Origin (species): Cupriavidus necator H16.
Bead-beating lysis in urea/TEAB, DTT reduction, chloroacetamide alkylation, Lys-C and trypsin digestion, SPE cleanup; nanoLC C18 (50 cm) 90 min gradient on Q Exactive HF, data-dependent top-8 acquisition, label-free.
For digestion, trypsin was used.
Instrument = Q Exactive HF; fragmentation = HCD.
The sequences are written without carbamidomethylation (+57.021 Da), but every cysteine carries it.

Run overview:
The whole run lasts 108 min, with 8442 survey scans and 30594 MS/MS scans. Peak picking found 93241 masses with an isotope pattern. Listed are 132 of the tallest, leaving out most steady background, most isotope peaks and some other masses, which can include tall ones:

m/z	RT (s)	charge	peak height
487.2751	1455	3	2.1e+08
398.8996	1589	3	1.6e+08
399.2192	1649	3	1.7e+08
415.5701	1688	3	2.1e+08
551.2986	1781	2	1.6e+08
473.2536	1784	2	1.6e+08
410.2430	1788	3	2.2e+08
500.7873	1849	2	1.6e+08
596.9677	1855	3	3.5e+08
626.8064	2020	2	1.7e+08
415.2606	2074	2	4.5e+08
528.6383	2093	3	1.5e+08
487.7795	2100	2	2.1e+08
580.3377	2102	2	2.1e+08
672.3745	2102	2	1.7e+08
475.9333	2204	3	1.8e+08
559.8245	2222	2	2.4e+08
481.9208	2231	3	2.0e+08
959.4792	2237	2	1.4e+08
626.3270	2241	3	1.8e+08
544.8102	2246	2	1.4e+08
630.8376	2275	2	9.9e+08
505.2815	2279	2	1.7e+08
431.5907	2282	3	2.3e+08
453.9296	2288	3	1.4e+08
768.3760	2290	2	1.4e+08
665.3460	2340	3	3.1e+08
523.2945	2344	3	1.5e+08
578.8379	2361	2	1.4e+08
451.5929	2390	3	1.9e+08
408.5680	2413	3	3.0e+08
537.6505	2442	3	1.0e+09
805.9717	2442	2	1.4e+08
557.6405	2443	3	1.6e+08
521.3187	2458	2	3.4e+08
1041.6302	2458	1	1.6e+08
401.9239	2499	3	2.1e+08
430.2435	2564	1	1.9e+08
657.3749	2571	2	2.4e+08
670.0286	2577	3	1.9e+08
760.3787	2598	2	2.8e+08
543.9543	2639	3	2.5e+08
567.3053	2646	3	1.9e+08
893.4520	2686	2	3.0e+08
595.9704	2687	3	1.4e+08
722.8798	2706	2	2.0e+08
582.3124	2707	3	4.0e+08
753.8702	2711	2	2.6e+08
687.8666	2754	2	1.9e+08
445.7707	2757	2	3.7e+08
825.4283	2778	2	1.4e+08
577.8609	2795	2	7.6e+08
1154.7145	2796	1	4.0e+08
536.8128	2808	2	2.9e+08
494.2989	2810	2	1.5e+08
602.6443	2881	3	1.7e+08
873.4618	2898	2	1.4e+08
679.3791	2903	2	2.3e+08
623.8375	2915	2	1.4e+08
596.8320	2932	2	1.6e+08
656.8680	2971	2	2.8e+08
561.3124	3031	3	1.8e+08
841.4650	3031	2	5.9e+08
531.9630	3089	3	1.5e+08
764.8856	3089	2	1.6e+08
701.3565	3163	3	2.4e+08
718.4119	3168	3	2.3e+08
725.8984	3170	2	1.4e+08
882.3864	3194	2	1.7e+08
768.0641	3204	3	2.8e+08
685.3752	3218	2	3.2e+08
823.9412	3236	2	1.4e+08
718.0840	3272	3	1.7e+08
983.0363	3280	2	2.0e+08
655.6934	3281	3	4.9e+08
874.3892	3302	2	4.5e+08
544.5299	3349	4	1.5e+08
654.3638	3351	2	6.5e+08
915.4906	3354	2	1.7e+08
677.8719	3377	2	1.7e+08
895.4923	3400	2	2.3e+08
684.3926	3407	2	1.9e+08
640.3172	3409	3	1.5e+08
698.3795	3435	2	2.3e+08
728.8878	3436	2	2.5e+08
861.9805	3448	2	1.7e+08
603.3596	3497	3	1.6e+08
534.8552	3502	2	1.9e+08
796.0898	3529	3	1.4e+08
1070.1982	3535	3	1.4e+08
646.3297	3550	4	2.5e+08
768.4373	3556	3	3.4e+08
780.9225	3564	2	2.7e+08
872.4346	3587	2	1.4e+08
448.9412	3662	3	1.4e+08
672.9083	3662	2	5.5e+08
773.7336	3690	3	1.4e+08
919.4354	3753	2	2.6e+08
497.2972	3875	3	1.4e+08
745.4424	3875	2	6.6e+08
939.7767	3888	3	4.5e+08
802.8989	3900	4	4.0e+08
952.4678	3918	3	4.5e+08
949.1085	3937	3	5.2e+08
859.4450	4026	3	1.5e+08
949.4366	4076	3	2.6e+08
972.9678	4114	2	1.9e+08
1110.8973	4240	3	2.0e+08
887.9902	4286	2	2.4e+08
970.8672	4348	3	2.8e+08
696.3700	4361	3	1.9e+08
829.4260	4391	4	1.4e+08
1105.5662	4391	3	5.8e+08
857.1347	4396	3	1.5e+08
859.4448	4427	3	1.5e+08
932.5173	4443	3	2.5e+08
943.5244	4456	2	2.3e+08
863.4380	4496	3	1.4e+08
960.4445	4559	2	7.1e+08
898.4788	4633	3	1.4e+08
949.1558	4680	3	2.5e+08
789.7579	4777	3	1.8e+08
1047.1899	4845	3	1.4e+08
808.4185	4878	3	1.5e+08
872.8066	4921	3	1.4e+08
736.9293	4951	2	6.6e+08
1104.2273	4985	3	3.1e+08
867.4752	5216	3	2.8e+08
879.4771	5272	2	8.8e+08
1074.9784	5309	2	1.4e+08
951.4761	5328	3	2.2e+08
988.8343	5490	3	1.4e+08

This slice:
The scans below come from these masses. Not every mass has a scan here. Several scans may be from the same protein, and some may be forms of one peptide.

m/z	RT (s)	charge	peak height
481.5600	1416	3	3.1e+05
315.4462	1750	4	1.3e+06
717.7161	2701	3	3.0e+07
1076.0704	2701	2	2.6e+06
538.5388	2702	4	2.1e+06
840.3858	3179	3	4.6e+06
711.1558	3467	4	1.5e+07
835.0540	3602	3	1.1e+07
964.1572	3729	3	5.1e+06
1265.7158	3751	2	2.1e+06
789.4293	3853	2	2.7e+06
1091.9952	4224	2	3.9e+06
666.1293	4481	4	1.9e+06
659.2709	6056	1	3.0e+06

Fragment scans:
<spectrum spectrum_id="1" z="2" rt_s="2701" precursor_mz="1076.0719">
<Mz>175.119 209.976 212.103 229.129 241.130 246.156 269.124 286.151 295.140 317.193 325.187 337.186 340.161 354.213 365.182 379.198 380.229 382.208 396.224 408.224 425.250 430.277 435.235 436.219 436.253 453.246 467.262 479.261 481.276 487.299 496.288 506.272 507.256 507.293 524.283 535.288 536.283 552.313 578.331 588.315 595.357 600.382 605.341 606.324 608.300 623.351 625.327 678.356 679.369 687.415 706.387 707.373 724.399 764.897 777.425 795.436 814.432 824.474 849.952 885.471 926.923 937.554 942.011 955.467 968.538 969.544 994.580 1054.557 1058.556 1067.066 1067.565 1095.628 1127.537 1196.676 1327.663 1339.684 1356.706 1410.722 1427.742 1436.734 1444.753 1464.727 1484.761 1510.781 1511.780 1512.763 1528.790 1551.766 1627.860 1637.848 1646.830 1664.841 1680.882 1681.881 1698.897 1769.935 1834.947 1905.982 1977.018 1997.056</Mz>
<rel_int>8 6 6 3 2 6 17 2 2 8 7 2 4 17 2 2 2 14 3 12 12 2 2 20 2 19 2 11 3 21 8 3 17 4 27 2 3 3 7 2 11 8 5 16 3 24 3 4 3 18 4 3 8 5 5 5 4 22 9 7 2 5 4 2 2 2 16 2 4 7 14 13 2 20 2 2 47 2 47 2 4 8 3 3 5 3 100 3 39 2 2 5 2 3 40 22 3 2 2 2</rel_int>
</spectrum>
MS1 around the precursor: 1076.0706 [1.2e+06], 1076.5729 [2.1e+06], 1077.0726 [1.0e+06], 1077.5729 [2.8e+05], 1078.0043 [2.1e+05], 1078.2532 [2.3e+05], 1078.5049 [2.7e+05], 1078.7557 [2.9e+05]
Labelled peaks: 1528.790 is y15 | 1427.742 is y14 | 1356.706 is y13 | 1698.897 is y17 | 1627.860 is y16 | 524.283 is b6 | 623.351 is b7 | 1769.935 is y18 | 824.474 is y8 | 487.299 is y5 | 436.219 is b5-NH3 | 1196.676 is y12 | 453.246 is b5 | 687.415 is y7 | 507.256 is b6-NH3 | 269.124 is b3 | 354.213 is a4 | 994.580 is y10 | 606.324 is b7-NH3 | 382.208 is b4 | 1067.565 is precursor-NH3(2+) | 1095.628 is y11 | 425.250 is a5 | 595.357 is a7 | 849.952 is y17(2+) | 496.288 is a6 | 724.399 is b8 | 317.193 is y3 | 600.382 is y6 | 175.119 is y1 | 1464.727 is b15 | 1067.066 is precursor-H2O(2+) | 885.471 is y18(2+) | 325.187 is internal PNL | 246.156 is y2 | 212.103 is internal PN | 937.554 is y9 | 795.436 is b9 | 605.341 is b7-H2O | 1664.841 is b17 | 1511.780 is y15-H2O isotope | 764.897 is y15(2+) | 777.425 is b9-H2O | 814.432 is y16(2+) | 706.387 is b8-H2O | 942.011 is y19(2+) | 506.272 is b6-H2O | 1510.781 is y15-H2O | 396.224 is internal PNLA | 707.373 is b8-NH3 | 1551.766 is b16 | 229.129 is y2-NH3 | 1834.947 is b19 | 1681.881 is y17-NH3 | 430.277 is y4 | 365.182 is b4-NH3 | 241.130 is a3 | 1905.982 is b20 | 1339.684 is y13-NH3 | 955.467 is b10 | 1410.722 is y14-NH3 | 1646.830 is b17-H2O | 435.235 is b5-H2O | 1997.056 is y20 | 1680.882 is y17-H2O | 1327.663 is b14 | 1436.734 is a15 | 1977.018 is b21 | 467.262 is internal PNLAA
Suggested sequence: GPNLAAVTACTTGLHSIGLAAR, high, 99%
Source protein: 3-oxoacyl-[acyl-carrier-protein] synthase 2 (fabF, Q0K8M3)

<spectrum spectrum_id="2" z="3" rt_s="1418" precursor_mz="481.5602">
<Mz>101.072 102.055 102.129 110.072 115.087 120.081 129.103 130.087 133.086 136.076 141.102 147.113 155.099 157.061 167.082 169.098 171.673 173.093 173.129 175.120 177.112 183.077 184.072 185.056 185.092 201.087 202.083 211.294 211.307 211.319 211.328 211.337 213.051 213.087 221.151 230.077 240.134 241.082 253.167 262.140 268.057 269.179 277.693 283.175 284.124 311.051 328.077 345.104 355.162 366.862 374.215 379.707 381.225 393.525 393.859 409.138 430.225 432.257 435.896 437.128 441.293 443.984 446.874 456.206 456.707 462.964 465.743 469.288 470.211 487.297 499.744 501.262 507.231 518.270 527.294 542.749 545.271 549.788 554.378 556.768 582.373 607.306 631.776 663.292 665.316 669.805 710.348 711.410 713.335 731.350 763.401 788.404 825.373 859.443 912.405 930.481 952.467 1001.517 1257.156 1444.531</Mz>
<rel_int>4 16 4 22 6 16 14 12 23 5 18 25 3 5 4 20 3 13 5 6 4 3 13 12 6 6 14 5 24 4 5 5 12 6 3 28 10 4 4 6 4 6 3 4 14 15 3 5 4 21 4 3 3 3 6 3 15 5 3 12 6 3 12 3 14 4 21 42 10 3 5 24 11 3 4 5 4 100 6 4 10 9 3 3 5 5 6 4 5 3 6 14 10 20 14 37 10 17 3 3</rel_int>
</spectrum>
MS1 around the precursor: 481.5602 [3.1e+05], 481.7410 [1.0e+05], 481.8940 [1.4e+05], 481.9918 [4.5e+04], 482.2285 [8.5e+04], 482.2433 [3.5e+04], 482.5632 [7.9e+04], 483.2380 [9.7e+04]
Labelled peaks: 549.788 is y10(2+) | 930.481 is y8 | 230.077 is b2 | 147.113 is y1 | 501.262 is y9(2+) | 366.862 is y10(3+) | 465.743 is y8(2+) | 859.443 is y7 | 1001.517 is y9 | 430.225 is y7(2+) | 202.083 is a2 | 129.103 is y1-H2O | 788.404 is y6 | 284.124 is internal DPA | 130.087 is y1-NH3 | 213.051 is b2-NH3 | 240.134 is internal PAA | 607.306 is y11(2+) | 262.140 is y2 | 345.104 is b3 | 355.162 is internal DPAA | 545.271 is y4 | 328.077 is b3-NH3
Suggested sequence: NDDPAAASRPWDK, high, 99%
Source protein: 3-oxoacyl-[acyl-carrier-protein] synthase 2 (fabF, Q0K8M3)

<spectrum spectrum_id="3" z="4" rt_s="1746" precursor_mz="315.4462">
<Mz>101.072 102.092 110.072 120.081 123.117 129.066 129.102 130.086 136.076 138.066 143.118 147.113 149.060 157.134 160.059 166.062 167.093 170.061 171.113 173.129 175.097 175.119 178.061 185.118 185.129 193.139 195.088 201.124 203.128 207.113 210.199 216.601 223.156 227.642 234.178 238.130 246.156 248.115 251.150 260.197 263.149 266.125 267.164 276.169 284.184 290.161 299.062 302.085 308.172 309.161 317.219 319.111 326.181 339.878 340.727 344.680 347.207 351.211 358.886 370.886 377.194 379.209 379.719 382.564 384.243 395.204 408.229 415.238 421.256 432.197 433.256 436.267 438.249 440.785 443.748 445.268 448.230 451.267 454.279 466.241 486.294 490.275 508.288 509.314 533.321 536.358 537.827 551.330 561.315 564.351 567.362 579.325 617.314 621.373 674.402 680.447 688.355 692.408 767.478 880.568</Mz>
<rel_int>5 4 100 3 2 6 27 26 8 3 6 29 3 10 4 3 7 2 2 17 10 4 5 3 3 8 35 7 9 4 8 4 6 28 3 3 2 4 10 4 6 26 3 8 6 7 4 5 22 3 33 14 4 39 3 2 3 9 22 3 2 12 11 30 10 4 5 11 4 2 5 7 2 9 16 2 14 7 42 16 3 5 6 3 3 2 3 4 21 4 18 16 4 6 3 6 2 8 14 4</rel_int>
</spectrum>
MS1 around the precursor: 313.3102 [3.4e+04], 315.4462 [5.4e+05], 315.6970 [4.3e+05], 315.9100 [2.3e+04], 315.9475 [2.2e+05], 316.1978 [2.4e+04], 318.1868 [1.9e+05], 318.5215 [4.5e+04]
Labelled peaks: 110.072 is immonium H | 454.279 is y4 | 339.878 is y9(3+) | 195.088 is internal GH | 317.219 is y3 | 382.564 is y11(3+) | 147.113 is y1 | 227.642 is y4(2+) | 129.102 is y1-H2O | 266.125 is internal AGH | 130.086 is y1-NH3 | 308.172 is internal GHL | 358.886 is y10(3+) | 561.315 is b6-H2O | 567.362 is y5 | 173.129 is internal LS-CO | 579.325 is b6 | 767.478 is y7 | 379.209 is b4 | 251.150 is internal HL | 384.243 is y7(2+) | 157.134 is a2 | 351.211 is a4 | 440.785 is y8(2+) | 692.408 is b7 | 167.093 is internal GH-CO | 201.124 is internal LS | 451.267 is internal HLSI | 436.267 is y4-H2O | 223.156 is internal HL-CO | 143.118 is internal GI-CO | 680.447 is y6 | 284.184 is y5(2+) | 129.066 is internal AG | 101.072 is internal AG-CO | 880.568 is y8 | 260.197 is y2 | 551.330 is a6 | 421.256 is internal IIHG | 395.204 is internal GHLS | 185.129 is b2 | 509.314 is y9(2+) | 674.402 is b7-H2O | 537.827 is y10(2+) | 340.727 is y6(2+) | 171.113 is internal GI
Suggested sequence: IAGHLSIIHGIK, low, 50% / IAGHLSIIHGLK, low, 50%
Leucine and isoleucine cannot be told apart here.
Source protein: 3-oxoacyl-[acyl-carrier-protein] synthase 2 (fabF, Q0K8M3)

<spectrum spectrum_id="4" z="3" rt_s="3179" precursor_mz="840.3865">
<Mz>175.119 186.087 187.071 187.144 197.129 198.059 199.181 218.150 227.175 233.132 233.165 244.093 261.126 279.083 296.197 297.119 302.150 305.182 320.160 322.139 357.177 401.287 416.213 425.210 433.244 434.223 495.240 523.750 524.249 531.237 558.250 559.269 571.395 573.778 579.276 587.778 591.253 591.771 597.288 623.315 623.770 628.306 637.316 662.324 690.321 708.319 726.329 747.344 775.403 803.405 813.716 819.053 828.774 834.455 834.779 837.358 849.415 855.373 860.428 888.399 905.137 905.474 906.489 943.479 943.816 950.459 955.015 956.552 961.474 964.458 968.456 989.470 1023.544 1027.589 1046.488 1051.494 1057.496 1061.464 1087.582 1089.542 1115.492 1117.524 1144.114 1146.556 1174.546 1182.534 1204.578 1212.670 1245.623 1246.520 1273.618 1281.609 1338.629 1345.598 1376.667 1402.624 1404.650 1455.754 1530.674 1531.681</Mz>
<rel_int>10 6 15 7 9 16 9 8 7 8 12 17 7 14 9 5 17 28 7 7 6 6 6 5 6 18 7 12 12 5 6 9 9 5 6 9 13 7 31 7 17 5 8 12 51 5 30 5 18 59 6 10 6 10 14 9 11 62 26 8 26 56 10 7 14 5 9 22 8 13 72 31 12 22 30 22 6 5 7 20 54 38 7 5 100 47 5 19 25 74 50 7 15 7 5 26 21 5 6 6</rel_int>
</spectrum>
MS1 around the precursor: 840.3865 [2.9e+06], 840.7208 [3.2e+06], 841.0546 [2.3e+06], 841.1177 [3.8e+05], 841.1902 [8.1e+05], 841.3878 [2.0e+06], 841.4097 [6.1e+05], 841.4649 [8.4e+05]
Labelled peaks: 1174.546 is b12 | 968.456 is y8 | 855.373 is y7 | 803.405 is b7 | 1115.492 is y9 | 690.321 is b6 | 1273.618 is b13 | 1182.534 is y10-CH4SO | 1117.524 is b11 | 989.470 is b9 | 597.288 is y5 | 726.329 is y6 | 1046.488 is b10 | 305.182 is y3 | 1402.624 is y12 | 860.428 is b8 | 1245.623 is a13 | 1051.494 is y9-CH4SO | 1404.650 is b14 | 434.223 is y4 | 623.770 is y10(2+) | 244.093 is internal GEG | 1338.629 is y12-CH4SO | 187.071 is internal GE | 279.083 is internal MM(+15.99) | 591.253 is b5 | 524.249 is b10(2+) isotope | 662.324 is a6 | 523.750 is b10(2+) | 819.053 is precursor-CH4SO(3+) | 559.269 is b11(2+) | 587.778 is b12(2+) | 837.358 is y7-H2O | 637.316 is b13(2+) | 233.132 is internal M(+15.99)L-CO | 961.474 is a9 | 218.150 is y2 | 888.399 is b17-H2O(2+) | 495.240 is b9(2+) | 1345.598 is y11 | 261.126 is internal M(+15.99)L | 591.771 is y10-CH4SO(2+) | 1281.609 is y11-CH4SO | 186.087 is internal GAG | 558.250 is y9(2+) | 579.276 is y5-H2O | 357.177 is internal LGEG | 1531.681 is y14 isotope | 416.213 is y4-H2O | 1530.674 is y14 | 628.306 is b13-H2O(2+) | 1376.667 is a14 | 708.319 is y6-H2O | 1146.556 is a12
Suggested sequence: DRDGFVLGEGAGVMM(+15.99)LEEYESAK, high, 99%
Source protein: 3-oxoacyl-[acyl-carrier-protein] synthase 2 (fabF, Q0K8M3)

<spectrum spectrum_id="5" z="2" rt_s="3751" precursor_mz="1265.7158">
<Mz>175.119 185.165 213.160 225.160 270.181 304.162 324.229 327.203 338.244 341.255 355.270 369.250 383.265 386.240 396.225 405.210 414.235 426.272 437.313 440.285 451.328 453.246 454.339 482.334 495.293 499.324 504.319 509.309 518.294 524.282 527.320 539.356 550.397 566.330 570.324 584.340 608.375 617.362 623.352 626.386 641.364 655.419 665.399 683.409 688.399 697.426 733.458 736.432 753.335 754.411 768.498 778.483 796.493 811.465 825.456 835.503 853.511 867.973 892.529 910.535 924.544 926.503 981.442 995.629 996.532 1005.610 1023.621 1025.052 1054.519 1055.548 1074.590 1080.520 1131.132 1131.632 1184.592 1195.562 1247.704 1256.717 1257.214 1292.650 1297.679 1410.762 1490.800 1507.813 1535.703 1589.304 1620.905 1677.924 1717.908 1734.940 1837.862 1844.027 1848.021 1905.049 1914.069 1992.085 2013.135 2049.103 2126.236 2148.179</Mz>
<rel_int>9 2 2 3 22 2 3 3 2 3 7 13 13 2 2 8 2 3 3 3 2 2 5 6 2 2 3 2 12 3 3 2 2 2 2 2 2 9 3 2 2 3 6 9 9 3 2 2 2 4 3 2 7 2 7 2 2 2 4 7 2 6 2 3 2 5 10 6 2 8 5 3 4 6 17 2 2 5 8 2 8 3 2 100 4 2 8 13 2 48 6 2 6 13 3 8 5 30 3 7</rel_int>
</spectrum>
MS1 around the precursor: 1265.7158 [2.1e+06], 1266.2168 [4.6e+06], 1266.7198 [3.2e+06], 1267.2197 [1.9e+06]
Labelled peaks: 1507.813 is y13 | 1734.940 is y16 | 2049.103 is y20 | 270.181 is b3 | 1184.592 is y10 | 369.250 is internal GVLV | 383.265 is b4 | 1677.924 is y15 | 1905.049 is y18 | 518.294 is y4 | 1023.621 is b12 | 683.409 is b8 | 617.362 is y5 | 688.399 is y6 | 175.119 is y1 | 1297.679 is y11 | 1992.085 is y19 | 1055.548 is y9 | 1257.214 is precursor-NH3(2+) | 405.210 is y3 | 1620.905 is y14 | 796.493 is b9 | 825.456 is y7 | 910.535 is b11 | 355.270 is a4 | 2148.179 is y21 | 1848.021 is y17 | 926.503 is y8 | 1025.052 is y20(2+) | 665.399 is b8-H2O | 482.334 is b5 | 1131.632 is y22(2+) isotope | 1074.590 is y21(2+) | 454.339 is a5 | 1005.610 is b12-H2O | 1256.717 is precursor-H2O(2+) | 2013.135 is b21 | 754.411 is y13(2+) | 1131.132 is y22(2+) | 892.529 is b11-H2O | 437.313 is internal LPLI | 1410.762 is y12 | 995.629 is a12 | 1914.069 is b20 | 768.498 is a9 | 2126.236 is b22 | 655.419 is a8 | 324.229 is internal LPL | 778.483 is b9-H2O | 853.511 is b10 | 539.356 is b6 | 213.160 is internal VL | 867.973 is y16(2+) | 304.162 is y2 | 608.375 is b7-H2O | 185.165 is internal VL-CO | 835.503 is b10-H2O | 1717.908 is y16-NH3 | 626.386 is b7
Suggested sequence: IGVLVGSGIGGLPLIEETHAVLTER, high, 99%
Source protein: 3-oxoacyl-[acyl-carrier-protein] synthase 2 (fabF, Q0K8M3)

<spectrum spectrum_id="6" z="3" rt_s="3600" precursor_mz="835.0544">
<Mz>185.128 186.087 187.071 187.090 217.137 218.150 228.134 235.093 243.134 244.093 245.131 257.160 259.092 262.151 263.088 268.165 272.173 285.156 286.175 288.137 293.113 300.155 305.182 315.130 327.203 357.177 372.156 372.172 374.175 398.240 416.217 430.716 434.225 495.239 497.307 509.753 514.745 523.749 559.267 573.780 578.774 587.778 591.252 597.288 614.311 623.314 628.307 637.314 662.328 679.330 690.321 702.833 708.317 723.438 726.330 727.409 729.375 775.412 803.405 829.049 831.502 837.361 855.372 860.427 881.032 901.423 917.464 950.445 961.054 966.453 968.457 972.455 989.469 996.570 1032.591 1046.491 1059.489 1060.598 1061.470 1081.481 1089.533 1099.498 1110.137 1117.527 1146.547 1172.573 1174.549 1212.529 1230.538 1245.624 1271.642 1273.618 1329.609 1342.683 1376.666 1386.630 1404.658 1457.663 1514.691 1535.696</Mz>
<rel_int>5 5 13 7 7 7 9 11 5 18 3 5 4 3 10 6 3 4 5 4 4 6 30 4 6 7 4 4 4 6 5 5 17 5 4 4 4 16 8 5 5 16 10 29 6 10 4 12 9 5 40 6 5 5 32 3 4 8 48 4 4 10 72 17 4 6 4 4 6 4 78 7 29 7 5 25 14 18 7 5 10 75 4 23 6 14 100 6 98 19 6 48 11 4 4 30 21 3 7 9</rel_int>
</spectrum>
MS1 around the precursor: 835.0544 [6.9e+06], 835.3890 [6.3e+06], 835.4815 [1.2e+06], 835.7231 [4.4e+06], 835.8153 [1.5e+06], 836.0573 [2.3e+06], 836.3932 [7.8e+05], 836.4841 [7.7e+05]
Compared with scan 4, the neutral mass is about 16.00 Da lighter. Shared peaks include that scan's b14, y2, y3, y4, y5, y6, y7 and y8. Shifted by that mass: scan 4's y9 to 1099.498, y11 to 1329.609, y12 to 1386.630, y14 to 1514.691.
Labelled peaks: 1174.549 is b12 | 1230.538 is y10 | 968.457 is y8 | 1099.498 is y9 | 855.372 is y7 | 1273.618 is b13 | 803.405 is b7 | 690.321 is b6 | 726.330 is y6 | 1386.630 is y12 | 305.182 is y3 | 597.288 is y5 | 989.469 is b9 | 1046.491 is b10 | 1117.527 is b11 | 1404.658 is b14 | 1245.624 is a13 | 244.093 is internal GEG | 860.427 is b8 | 434.225 is y4 | 523.749 is b10(2+) | 587.778 is b12(2+) | 187.071 is internal GE | 637.314 is b13(2+) | 1329.609 is y11 | 235.093 is internal MM-CO | 1089.533 is a11 | 263.088 is internal MM | 591.252 is b5 | 837.361 is y7-H2O | 228.134 is internal AGV | 1535.696 is b15 | 662.328 is a6 | 559.267 is b11(2+) | 775.412 is a7 | 357.177 is internal LGEG | 1514.691 is y14 | 217.137 is internal ML-CO | 218.150 is y2 | 300.155 is internal LGE | 1212.529 is y10-H2O | 1146.547 is a12 | 702.833 is b14(2+) | 578.774 is b12-H2O(2+) | 186.087 is internal GAG | 416.217 is y4-H2O | 243.134 is internal LE | 708.317 is y6-H2O | 1081.481 is y9-H2O | 430.716 is b8(2+) | 495.239 is b9(2+) | 1376.666 is a14 | 514.745 is b10-H2O(2+) | 950.445 is y8-H2O | 285.156 is internal GAGV | 374.175 is internal MLE | 315.130 is internal GEGA | 293.113 is internal EY | 829.049 is precursor-H2O(3+) | 288.137 is internal GVM | 628.307 is b13-H2O(2+) | 259.092 is internal EE | 1457.663 is y13 | 245.131 is internal ML
Suggested sequence: DRDGFVLGEGAGVMMLEEYESAK, high, 99%
Source protein: 3-oxoacyl-[acyl-carrier-protein] synthase 2 (fabF, Q0K8M3)

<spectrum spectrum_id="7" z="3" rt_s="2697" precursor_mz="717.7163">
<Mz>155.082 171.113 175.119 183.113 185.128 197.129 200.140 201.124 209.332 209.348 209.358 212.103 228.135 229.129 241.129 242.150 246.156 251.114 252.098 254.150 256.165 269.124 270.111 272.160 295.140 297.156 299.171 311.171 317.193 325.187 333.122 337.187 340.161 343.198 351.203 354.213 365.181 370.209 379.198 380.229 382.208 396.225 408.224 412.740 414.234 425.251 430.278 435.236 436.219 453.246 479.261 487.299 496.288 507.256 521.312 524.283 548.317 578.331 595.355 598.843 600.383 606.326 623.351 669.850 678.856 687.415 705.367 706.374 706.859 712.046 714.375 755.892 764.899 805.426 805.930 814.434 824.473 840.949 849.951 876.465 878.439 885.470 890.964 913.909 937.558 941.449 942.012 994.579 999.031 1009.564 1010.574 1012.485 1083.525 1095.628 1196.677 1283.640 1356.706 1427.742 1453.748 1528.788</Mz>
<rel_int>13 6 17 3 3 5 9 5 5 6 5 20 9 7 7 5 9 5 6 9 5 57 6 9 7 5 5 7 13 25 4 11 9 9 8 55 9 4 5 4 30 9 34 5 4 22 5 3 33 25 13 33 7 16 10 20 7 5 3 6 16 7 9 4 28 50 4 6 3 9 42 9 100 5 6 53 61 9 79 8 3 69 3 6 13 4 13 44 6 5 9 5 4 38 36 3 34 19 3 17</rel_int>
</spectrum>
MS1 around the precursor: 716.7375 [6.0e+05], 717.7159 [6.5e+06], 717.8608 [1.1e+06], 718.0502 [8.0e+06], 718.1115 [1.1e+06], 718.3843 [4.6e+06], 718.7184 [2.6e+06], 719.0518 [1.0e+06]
The same neutral mass as scan 1, in a different charge state and at about the same time. Recurring here: that scan's y13, y14, y15, y15(2+), y16(2+), y17(2+), y18(2+) and y19(2+).
Labelled peaks: 764.899 is y15(2+) | 849.951 is y17(2+) | 885.470 is y18(2+) | 824.473 is y8 | 269.124 is b3 | 354.213 is a4 | 814.434 is y16(2+) | 687.415 is y7 | 994.579 is y10 | 714.375 is y14(2+) | 1095.628 is y11 | 1196.677 is y12 | 1356.706 is y13 | 436.219 is b5-NH3 | 487.299 is y5 | 382.208 is b4 | 678.856 is y13(2+) | 453.246 is b5 | 325.187 is internal PNL | 425.251 is a5 | 212.103 is internal PN | 524.283 is b6 | 1427.742 is y14 | 1528.788 is y15 | 175.119 is y1 | 600.383 is y6 | 507.256 is b6-NH3 | 317.193 is y3 | 937.558 is y9 | 155.082 is b2 | 942.012 is y19(2+) | 755.892 is y15-H2O(2+) | 712.046 is precursor-NH3(3+) | 254.150 is internal AVT-H2O | 343.198 is internal AAVT | 365.181 is b4-NH3 | 623.351 is b7 | 228.135 is internal NL | 200.140 is internal NL-CO | 272.160 is internal AVT | 396.225 is internal PNLA | 840.949 is y17-H2O(2+) | 246.156 is y2 | 876.465 is y18-H2O(2+) | 241.129 is a3 | 548.317 is y11(2+) | 496.288 is a6 | 229.129 is y2-NH3 | 606.326 is b7-NH3 | 598.843 is y12(2+) | 805.930 is y16-H2O(2+) isotope | 999.031 is y20(2+) | 171.113 is internal AV | 252.098 is b3-NH3 | 256.165 is internal LAA | 412.740 is y8(2+) | 805.426 is y16-H2O(2+) | 299.171 is internal NLA | 242.150 is internal AAV | 201.124 is internal VT | 251.114 is b3-H2O | 430.278 is y4 | 705.367 is y14-H2O(2+) | 669.850 is y13-H2O(2+) | 333.122 is internal TAC | 370.209 is internal NLAA | 183.113 is internal VT-H2O | 185.128 is internal LA | 435.236 is b5-H2O | 595.355 is a7
Suggested sequence: GPNLAAVTACTTGLHSIGLAAR, high, 99%
Source protein: 3-oxoacyl-[acyl-carrier-protein] synthase 2 (fabF, Q0K8M3)

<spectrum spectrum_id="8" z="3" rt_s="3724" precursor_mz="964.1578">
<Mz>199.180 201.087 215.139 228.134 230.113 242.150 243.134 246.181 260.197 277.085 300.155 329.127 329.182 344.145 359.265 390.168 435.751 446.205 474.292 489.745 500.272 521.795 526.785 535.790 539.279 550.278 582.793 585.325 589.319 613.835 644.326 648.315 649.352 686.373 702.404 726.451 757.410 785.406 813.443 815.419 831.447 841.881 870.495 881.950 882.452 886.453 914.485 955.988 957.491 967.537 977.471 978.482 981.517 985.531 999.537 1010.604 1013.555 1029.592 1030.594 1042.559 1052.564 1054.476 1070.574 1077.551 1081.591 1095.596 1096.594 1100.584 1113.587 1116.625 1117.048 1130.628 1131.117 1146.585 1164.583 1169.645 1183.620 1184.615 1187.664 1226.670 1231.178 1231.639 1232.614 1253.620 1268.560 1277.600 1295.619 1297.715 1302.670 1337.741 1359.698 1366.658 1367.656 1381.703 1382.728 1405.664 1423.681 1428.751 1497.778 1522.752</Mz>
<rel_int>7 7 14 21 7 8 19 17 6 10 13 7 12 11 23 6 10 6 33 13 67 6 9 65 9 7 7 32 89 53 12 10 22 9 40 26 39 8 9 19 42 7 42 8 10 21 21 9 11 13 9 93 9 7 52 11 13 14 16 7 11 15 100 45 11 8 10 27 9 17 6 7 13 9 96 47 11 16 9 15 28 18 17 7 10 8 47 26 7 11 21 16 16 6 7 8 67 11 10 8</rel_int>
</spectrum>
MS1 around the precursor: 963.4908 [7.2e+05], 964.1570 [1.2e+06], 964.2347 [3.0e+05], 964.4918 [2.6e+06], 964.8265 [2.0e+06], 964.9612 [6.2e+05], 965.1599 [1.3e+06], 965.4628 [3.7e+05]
Labelled peaks: 649.352 is y7 | 886.453 is y20-NH3(2+) | 1116.625 is y12 | 1030.594 is y11 isotope | 1029.592 is y11 | 957.491 is precursor-NH3(3+) | 1052.564 is y23(2+) | 199.180 is a2
Suggested sequence: LIQAGDADAMLAGGAESTVSPLGIGGFAAAR via the M+3 peak, low, 45% / LIQ(+0.98)AGDADAMLAGGAESTVSPLGIGGFAAAR via the M+2 peak, very low, 15% / none of these, low, 40%
Either deamidation, or the instrument picked a heavier isotope.
Source protein: 3-oxoacyl-[acyl-carrier-protein] synthase 2 (fabF, Q0K8M3), if the peptide is right

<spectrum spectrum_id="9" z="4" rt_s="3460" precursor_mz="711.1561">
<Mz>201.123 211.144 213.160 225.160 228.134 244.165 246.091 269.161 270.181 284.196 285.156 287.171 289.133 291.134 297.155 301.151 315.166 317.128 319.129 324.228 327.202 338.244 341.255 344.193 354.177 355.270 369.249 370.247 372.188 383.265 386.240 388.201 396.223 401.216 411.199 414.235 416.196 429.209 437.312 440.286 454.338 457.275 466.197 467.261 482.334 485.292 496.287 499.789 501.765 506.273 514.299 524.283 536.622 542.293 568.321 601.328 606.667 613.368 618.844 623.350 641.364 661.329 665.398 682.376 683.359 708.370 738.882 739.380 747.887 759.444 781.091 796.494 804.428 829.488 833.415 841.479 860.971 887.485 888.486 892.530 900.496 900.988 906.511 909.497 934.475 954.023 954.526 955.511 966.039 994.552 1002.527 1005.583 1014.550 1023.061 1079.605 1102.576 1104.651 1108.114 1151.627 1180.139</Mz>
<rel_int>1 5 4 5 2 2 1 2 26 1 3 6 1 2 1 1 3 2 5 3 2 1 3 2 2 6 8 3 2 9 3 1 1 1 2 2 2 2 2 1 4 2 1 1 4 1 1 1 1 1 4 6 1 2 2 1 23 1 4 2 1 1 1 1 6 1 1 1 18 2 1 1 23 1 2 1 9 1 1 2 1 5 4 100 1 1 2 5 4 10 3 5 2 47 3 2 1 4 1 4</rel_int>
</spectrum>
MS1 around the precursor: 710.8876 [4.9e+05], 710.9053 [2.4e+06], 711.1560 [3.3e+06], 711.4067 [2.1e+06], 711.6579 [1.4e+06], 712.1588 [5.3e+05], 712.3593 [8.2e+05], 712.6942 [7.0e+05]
Labelled peaks: 909.497 is y16(2+) | 1023.061 is y19(2+) | 270.181 is b3 | 606.667 is y16(3+) | 804.428 is y14(2+) | 747.887 is y13(2+) | 994.552 is y18(2+) | 383.265 is b4 | 860.971 is y15(2+) | 369.249 is internal GVLV | 355.270 is a4 | 683.359 is y12(2+) | 900.988 is y16-NH3(2+) | 211.144 is internal LP | 213.160 is internal VL | 966.039 is y17(2+) | 618.844 is y11(2+) | 1180.139 is y23(2+) | 454.338 is a5 | 1108.114 is y21(2+) | 482.334 is b5 | 285.156 is internal GIGG | 315.166 is internal GSGI | 324.228 is internal LPL | 1079.605 is y20(2+) | 228.134 is internal GIG | 892.530 is b11-H2O | 568.321 is y10(2+) | 437.312 is internal LPLI | 1014.550 is y19-NH3(2+) | 485.292 is y4 | 739.380 is y13-NH3(2+) | 900.496 is y16-H2O(2+) | 1151.627 is y22(2+) | 536.622 is y14(3+) | 301.151 is internal VGSG | 665.398 is b8-H2O | 796.494 is b9 | 682.376 is y19(3+) | 738.882 is y13-H2O(2+) | 499.789 is y9(2+) | 284.196 is internal AVL
Suggested sequence: IGVLVGSGIGGLPLIEETHAVLTERGPR via the M+1 peak, high, 99%
Source protein: 3-oxoacyl-[acyl-carrier-protein] synthase 2 (fabF, Q0K8M3)

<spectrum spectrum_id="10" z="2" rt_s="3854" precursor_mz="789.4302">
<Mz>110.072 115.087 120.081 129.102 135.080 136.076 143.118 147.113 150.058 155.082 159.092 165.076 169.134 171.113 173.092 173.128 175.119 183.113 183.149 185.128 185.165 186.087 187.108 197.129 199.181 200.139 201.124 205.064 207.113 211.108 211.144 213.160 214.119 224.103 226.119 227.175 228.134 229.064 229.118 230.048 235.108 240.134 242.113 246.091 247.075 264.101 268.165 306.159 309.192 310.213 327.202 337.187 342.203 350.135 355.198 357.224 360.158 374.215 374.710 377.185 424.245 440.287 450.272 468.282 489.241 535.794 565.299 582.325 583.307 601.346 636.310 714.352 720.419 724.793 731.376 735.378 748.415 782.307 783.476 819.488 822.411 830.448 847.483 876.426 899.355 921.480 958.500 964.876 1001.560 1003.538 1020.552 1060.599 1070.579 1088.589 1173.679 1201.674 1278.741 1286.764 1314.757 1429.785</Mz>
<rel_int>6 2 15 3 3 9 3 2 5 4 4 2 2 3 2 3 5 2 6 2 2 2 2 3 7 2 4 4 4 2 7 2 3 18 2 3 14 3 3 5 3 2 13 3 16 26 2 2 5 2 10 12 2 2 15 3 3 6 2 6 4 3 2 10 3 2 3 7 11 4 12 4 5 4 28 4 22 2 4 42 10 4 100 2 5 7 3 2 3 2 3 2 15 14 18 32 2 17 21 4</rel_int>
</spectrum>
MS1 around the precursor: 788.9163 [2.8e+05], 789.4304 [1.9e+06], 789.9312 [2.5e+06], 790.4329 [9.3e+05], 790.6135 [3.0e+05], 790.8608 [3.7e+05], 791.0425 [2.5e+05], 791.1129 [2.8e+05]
Labelled peaks: 847.483 is b7 | 819.488 is a7 | 1201.674 is b11 | 731.376 is y7 | 264.101 is y2 | 748.415 is b6 | 1314.757 is b12 | 1173.679 is a11 | 224.103 is internal PGS-H2O | 1286.764 is a12 | 247.075 is y2-NH3 | 1070.579 is b10-H2O | 120.081 is immonium F | 355.198 is internal PGSI | 1088.589 is b10 | 228.134 is internal IN | 242.113 is internal PGS | 468.282 is internal PGSII | 582.325 is internal PGSIIN | 199.181 is internal II-CO | 377.185 is y3 | 150.058 is y1 | 720.419 is a6 | 601.346 is b5 | 830.448 is y8 | 155.082 is internal PG | 424.245 is b7(2+) | 201.124 is internal IS | 714.352 is y7-NH3 | 197.129 is internal VP | 357.224 is b3 | 1001.560 is b9 | 227.175 is internal II | 246.091 is y2-H2O | 360.158 is y3-NH3 | 173.128 is internal IS-CO | 1060.599 is a10 | 183.113 is internal IS-H2O | 535.794 is b10-H2O(2+) | 169.134 is internal VP-CO | 200.139 is internal IN-CO
Suggested sequence: RISPFFVPGSIINM, high, 99%
Source protein: 3-oxoacyl-[acyl-carrier-protein] synthase 2 (fabF, Q0K8M3)

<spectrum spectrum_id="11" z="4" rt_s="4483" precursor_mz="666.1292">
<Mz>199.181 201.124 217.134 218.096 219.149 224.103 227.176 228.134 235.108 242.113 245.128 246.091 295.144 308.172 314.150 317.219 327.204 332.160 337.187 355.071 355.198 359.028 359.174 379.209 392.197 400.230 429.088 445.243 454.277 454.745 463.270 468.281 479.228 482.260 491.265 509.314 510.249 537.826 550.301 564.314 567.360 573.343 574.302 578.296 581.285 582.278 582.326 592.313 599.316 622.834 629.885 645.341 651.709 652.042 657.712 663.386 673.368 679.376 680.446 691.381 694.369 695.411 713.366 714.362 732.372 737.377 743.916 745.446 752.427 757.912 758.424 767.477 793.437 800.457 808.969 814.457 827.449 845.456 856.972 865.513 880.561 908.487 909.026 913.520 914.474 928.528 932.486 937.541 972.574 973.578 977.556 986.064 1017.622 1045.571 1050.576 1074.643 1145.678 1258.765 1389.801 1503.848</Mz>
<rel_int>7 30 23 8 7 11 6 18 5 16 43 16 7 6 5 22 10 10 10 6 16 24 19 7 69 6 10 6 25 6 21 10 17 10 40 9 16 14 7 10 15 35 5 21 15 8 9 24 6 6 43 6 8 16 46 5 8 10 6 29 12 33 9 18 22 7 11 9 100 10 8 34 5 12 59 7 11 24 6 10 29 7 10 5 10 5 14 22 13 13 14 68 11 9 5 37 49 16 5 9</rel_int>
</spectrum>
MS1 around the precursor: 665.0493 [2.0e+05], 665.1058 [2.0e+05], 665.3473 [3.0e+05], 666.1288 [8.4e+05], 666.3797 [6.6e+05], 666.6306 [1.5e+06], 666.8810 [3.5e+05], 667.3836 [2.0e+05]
Labelled peaks: 752.427 is y14(2+) | 392.197 is internal PFF | 986.064 is y19(2+) | 808.969 is y15(2+) | 1145.678 is y11 | 657.712 is y19(3+) | 629.885 is y12(2+) | 245.128 is internal PF | 491.265 is internal PFFV | 1074.643 is y10 | 573.343 is y11(2+) | 767.477 is y7 | 695.411 is y13(2+) | 201.124 is b2 | 880.561 is y8 | 691.381 is b6 | 454.277 is y4 | 845.456 is b8 | 592.313 is b5 | 217.134 is internal PF-CO | 937.541 is y18(2+) | 317.219 is y3 | 359.174 is internal INM | 228.134 is internal IN | 479.228 is internal SPFF | 1258.765 is y12 | 246.091 is internal NM | 355.198 is internal PGSI | 242.113 is internal PGS | 567.360 is y5 | 977.556 is y19-NH3(2+) | 537.826 is y10(2+) | 932.486 is b9 | 800.457 is y15-NH3(2+) | 1017.622 is y9 | 743.916 is y14-NH3(2+) | 827.449 is b8-H2O | 224.103 is internal PGS-H2O | 468.281 is internal PGSII | 914.474 is b9-H2O | 332.160 is internal SPF | 865.513 is y16(2+) | 909.026 is y17(2+) | 564.314 is a5 | 1503.848 is y14 | 582.326 is internal PGSIIN | 509.314 is y9(2+) | 1045.571 is b10 | 218.096 is internal NM-CO | 673.368 is b6-H2O | 379.209 is internal IAGH | 295.144 is internal FF | 199.181 is internal II-CO | 680.446 is y6 | 445.243 is b4 | 227.176 is internal II | 308.172 is internal GHL | 645.341 is internal PFFVPG | 928.528 is y18-H2O(2+) | 314.150 is internal SPF-H2O | 663.386 is a6 | 574.302 is b5-H2O | 1389.801 is y13
Suggested sequence: ISPFFVPGSIINMIAGHLSIIHGIK, low, 50% / ISPFFVPGSIINMIAGHLSIIHGLK, low, 50%
Leucine and isoleucine cannot be told apart here.
Source protein: 3-oxoacyl-[acyl-carrier-protein] synthase 2 (fabF, Q0K8M3)

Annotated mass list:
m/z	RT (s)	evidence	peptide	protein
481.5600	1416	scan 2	NDDPAAASRPWDK	fabF
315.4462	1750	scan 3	IAGHLSIIHGIK (I or L uncertain)	fabF
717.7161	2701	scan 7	GPNLAAVTACTTGLHSIGLAAR	fabF
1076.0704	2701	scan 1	GPNLAAVTACTTGLHSIGLAAR	fabF
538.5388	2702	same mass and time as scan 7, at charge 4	GPNLAAVTACTTGLHSIGLAAR	fabF
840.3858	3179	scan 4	DRDGFVLGEGAGVMM(+15.99)LEEYESAK	fabF
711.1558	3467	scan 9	IGVLVGSGIGGLPLIEETHAVLTERGPR via the M+1 peak	fabF
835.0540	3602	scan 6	DRDGFVLGEGAGVMMLEEYESAK	fabF
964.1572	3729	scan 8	LIQAGDADAMLAGGAESTVSPLGIGGFAAAR via the M+3 peak (only a guess)	fabF, if the peptide is right
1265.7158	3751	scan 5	IGVLVGSGIGGLPLIEETHAVLTER	fabF
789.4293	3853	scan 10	RISPFFVPGSIINM	fabF
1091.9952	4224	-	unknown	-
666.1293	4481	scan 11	ISPFFVPGSIINMIAGHLSIIHGIK (I or L uncertain)	fabF
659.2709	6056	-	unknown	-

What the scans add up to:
- Scans 1, 2, 3, 4, 5, 6, 7, 9, 10 and 11: 8 peptides of 3-oxoacyl-[acyl-carrier-protein] synthase 2 (fabF, Q0K8M3). These scans cover residues 101-176 and 213-248 of its 410 residues. Scan 8 may belong here too.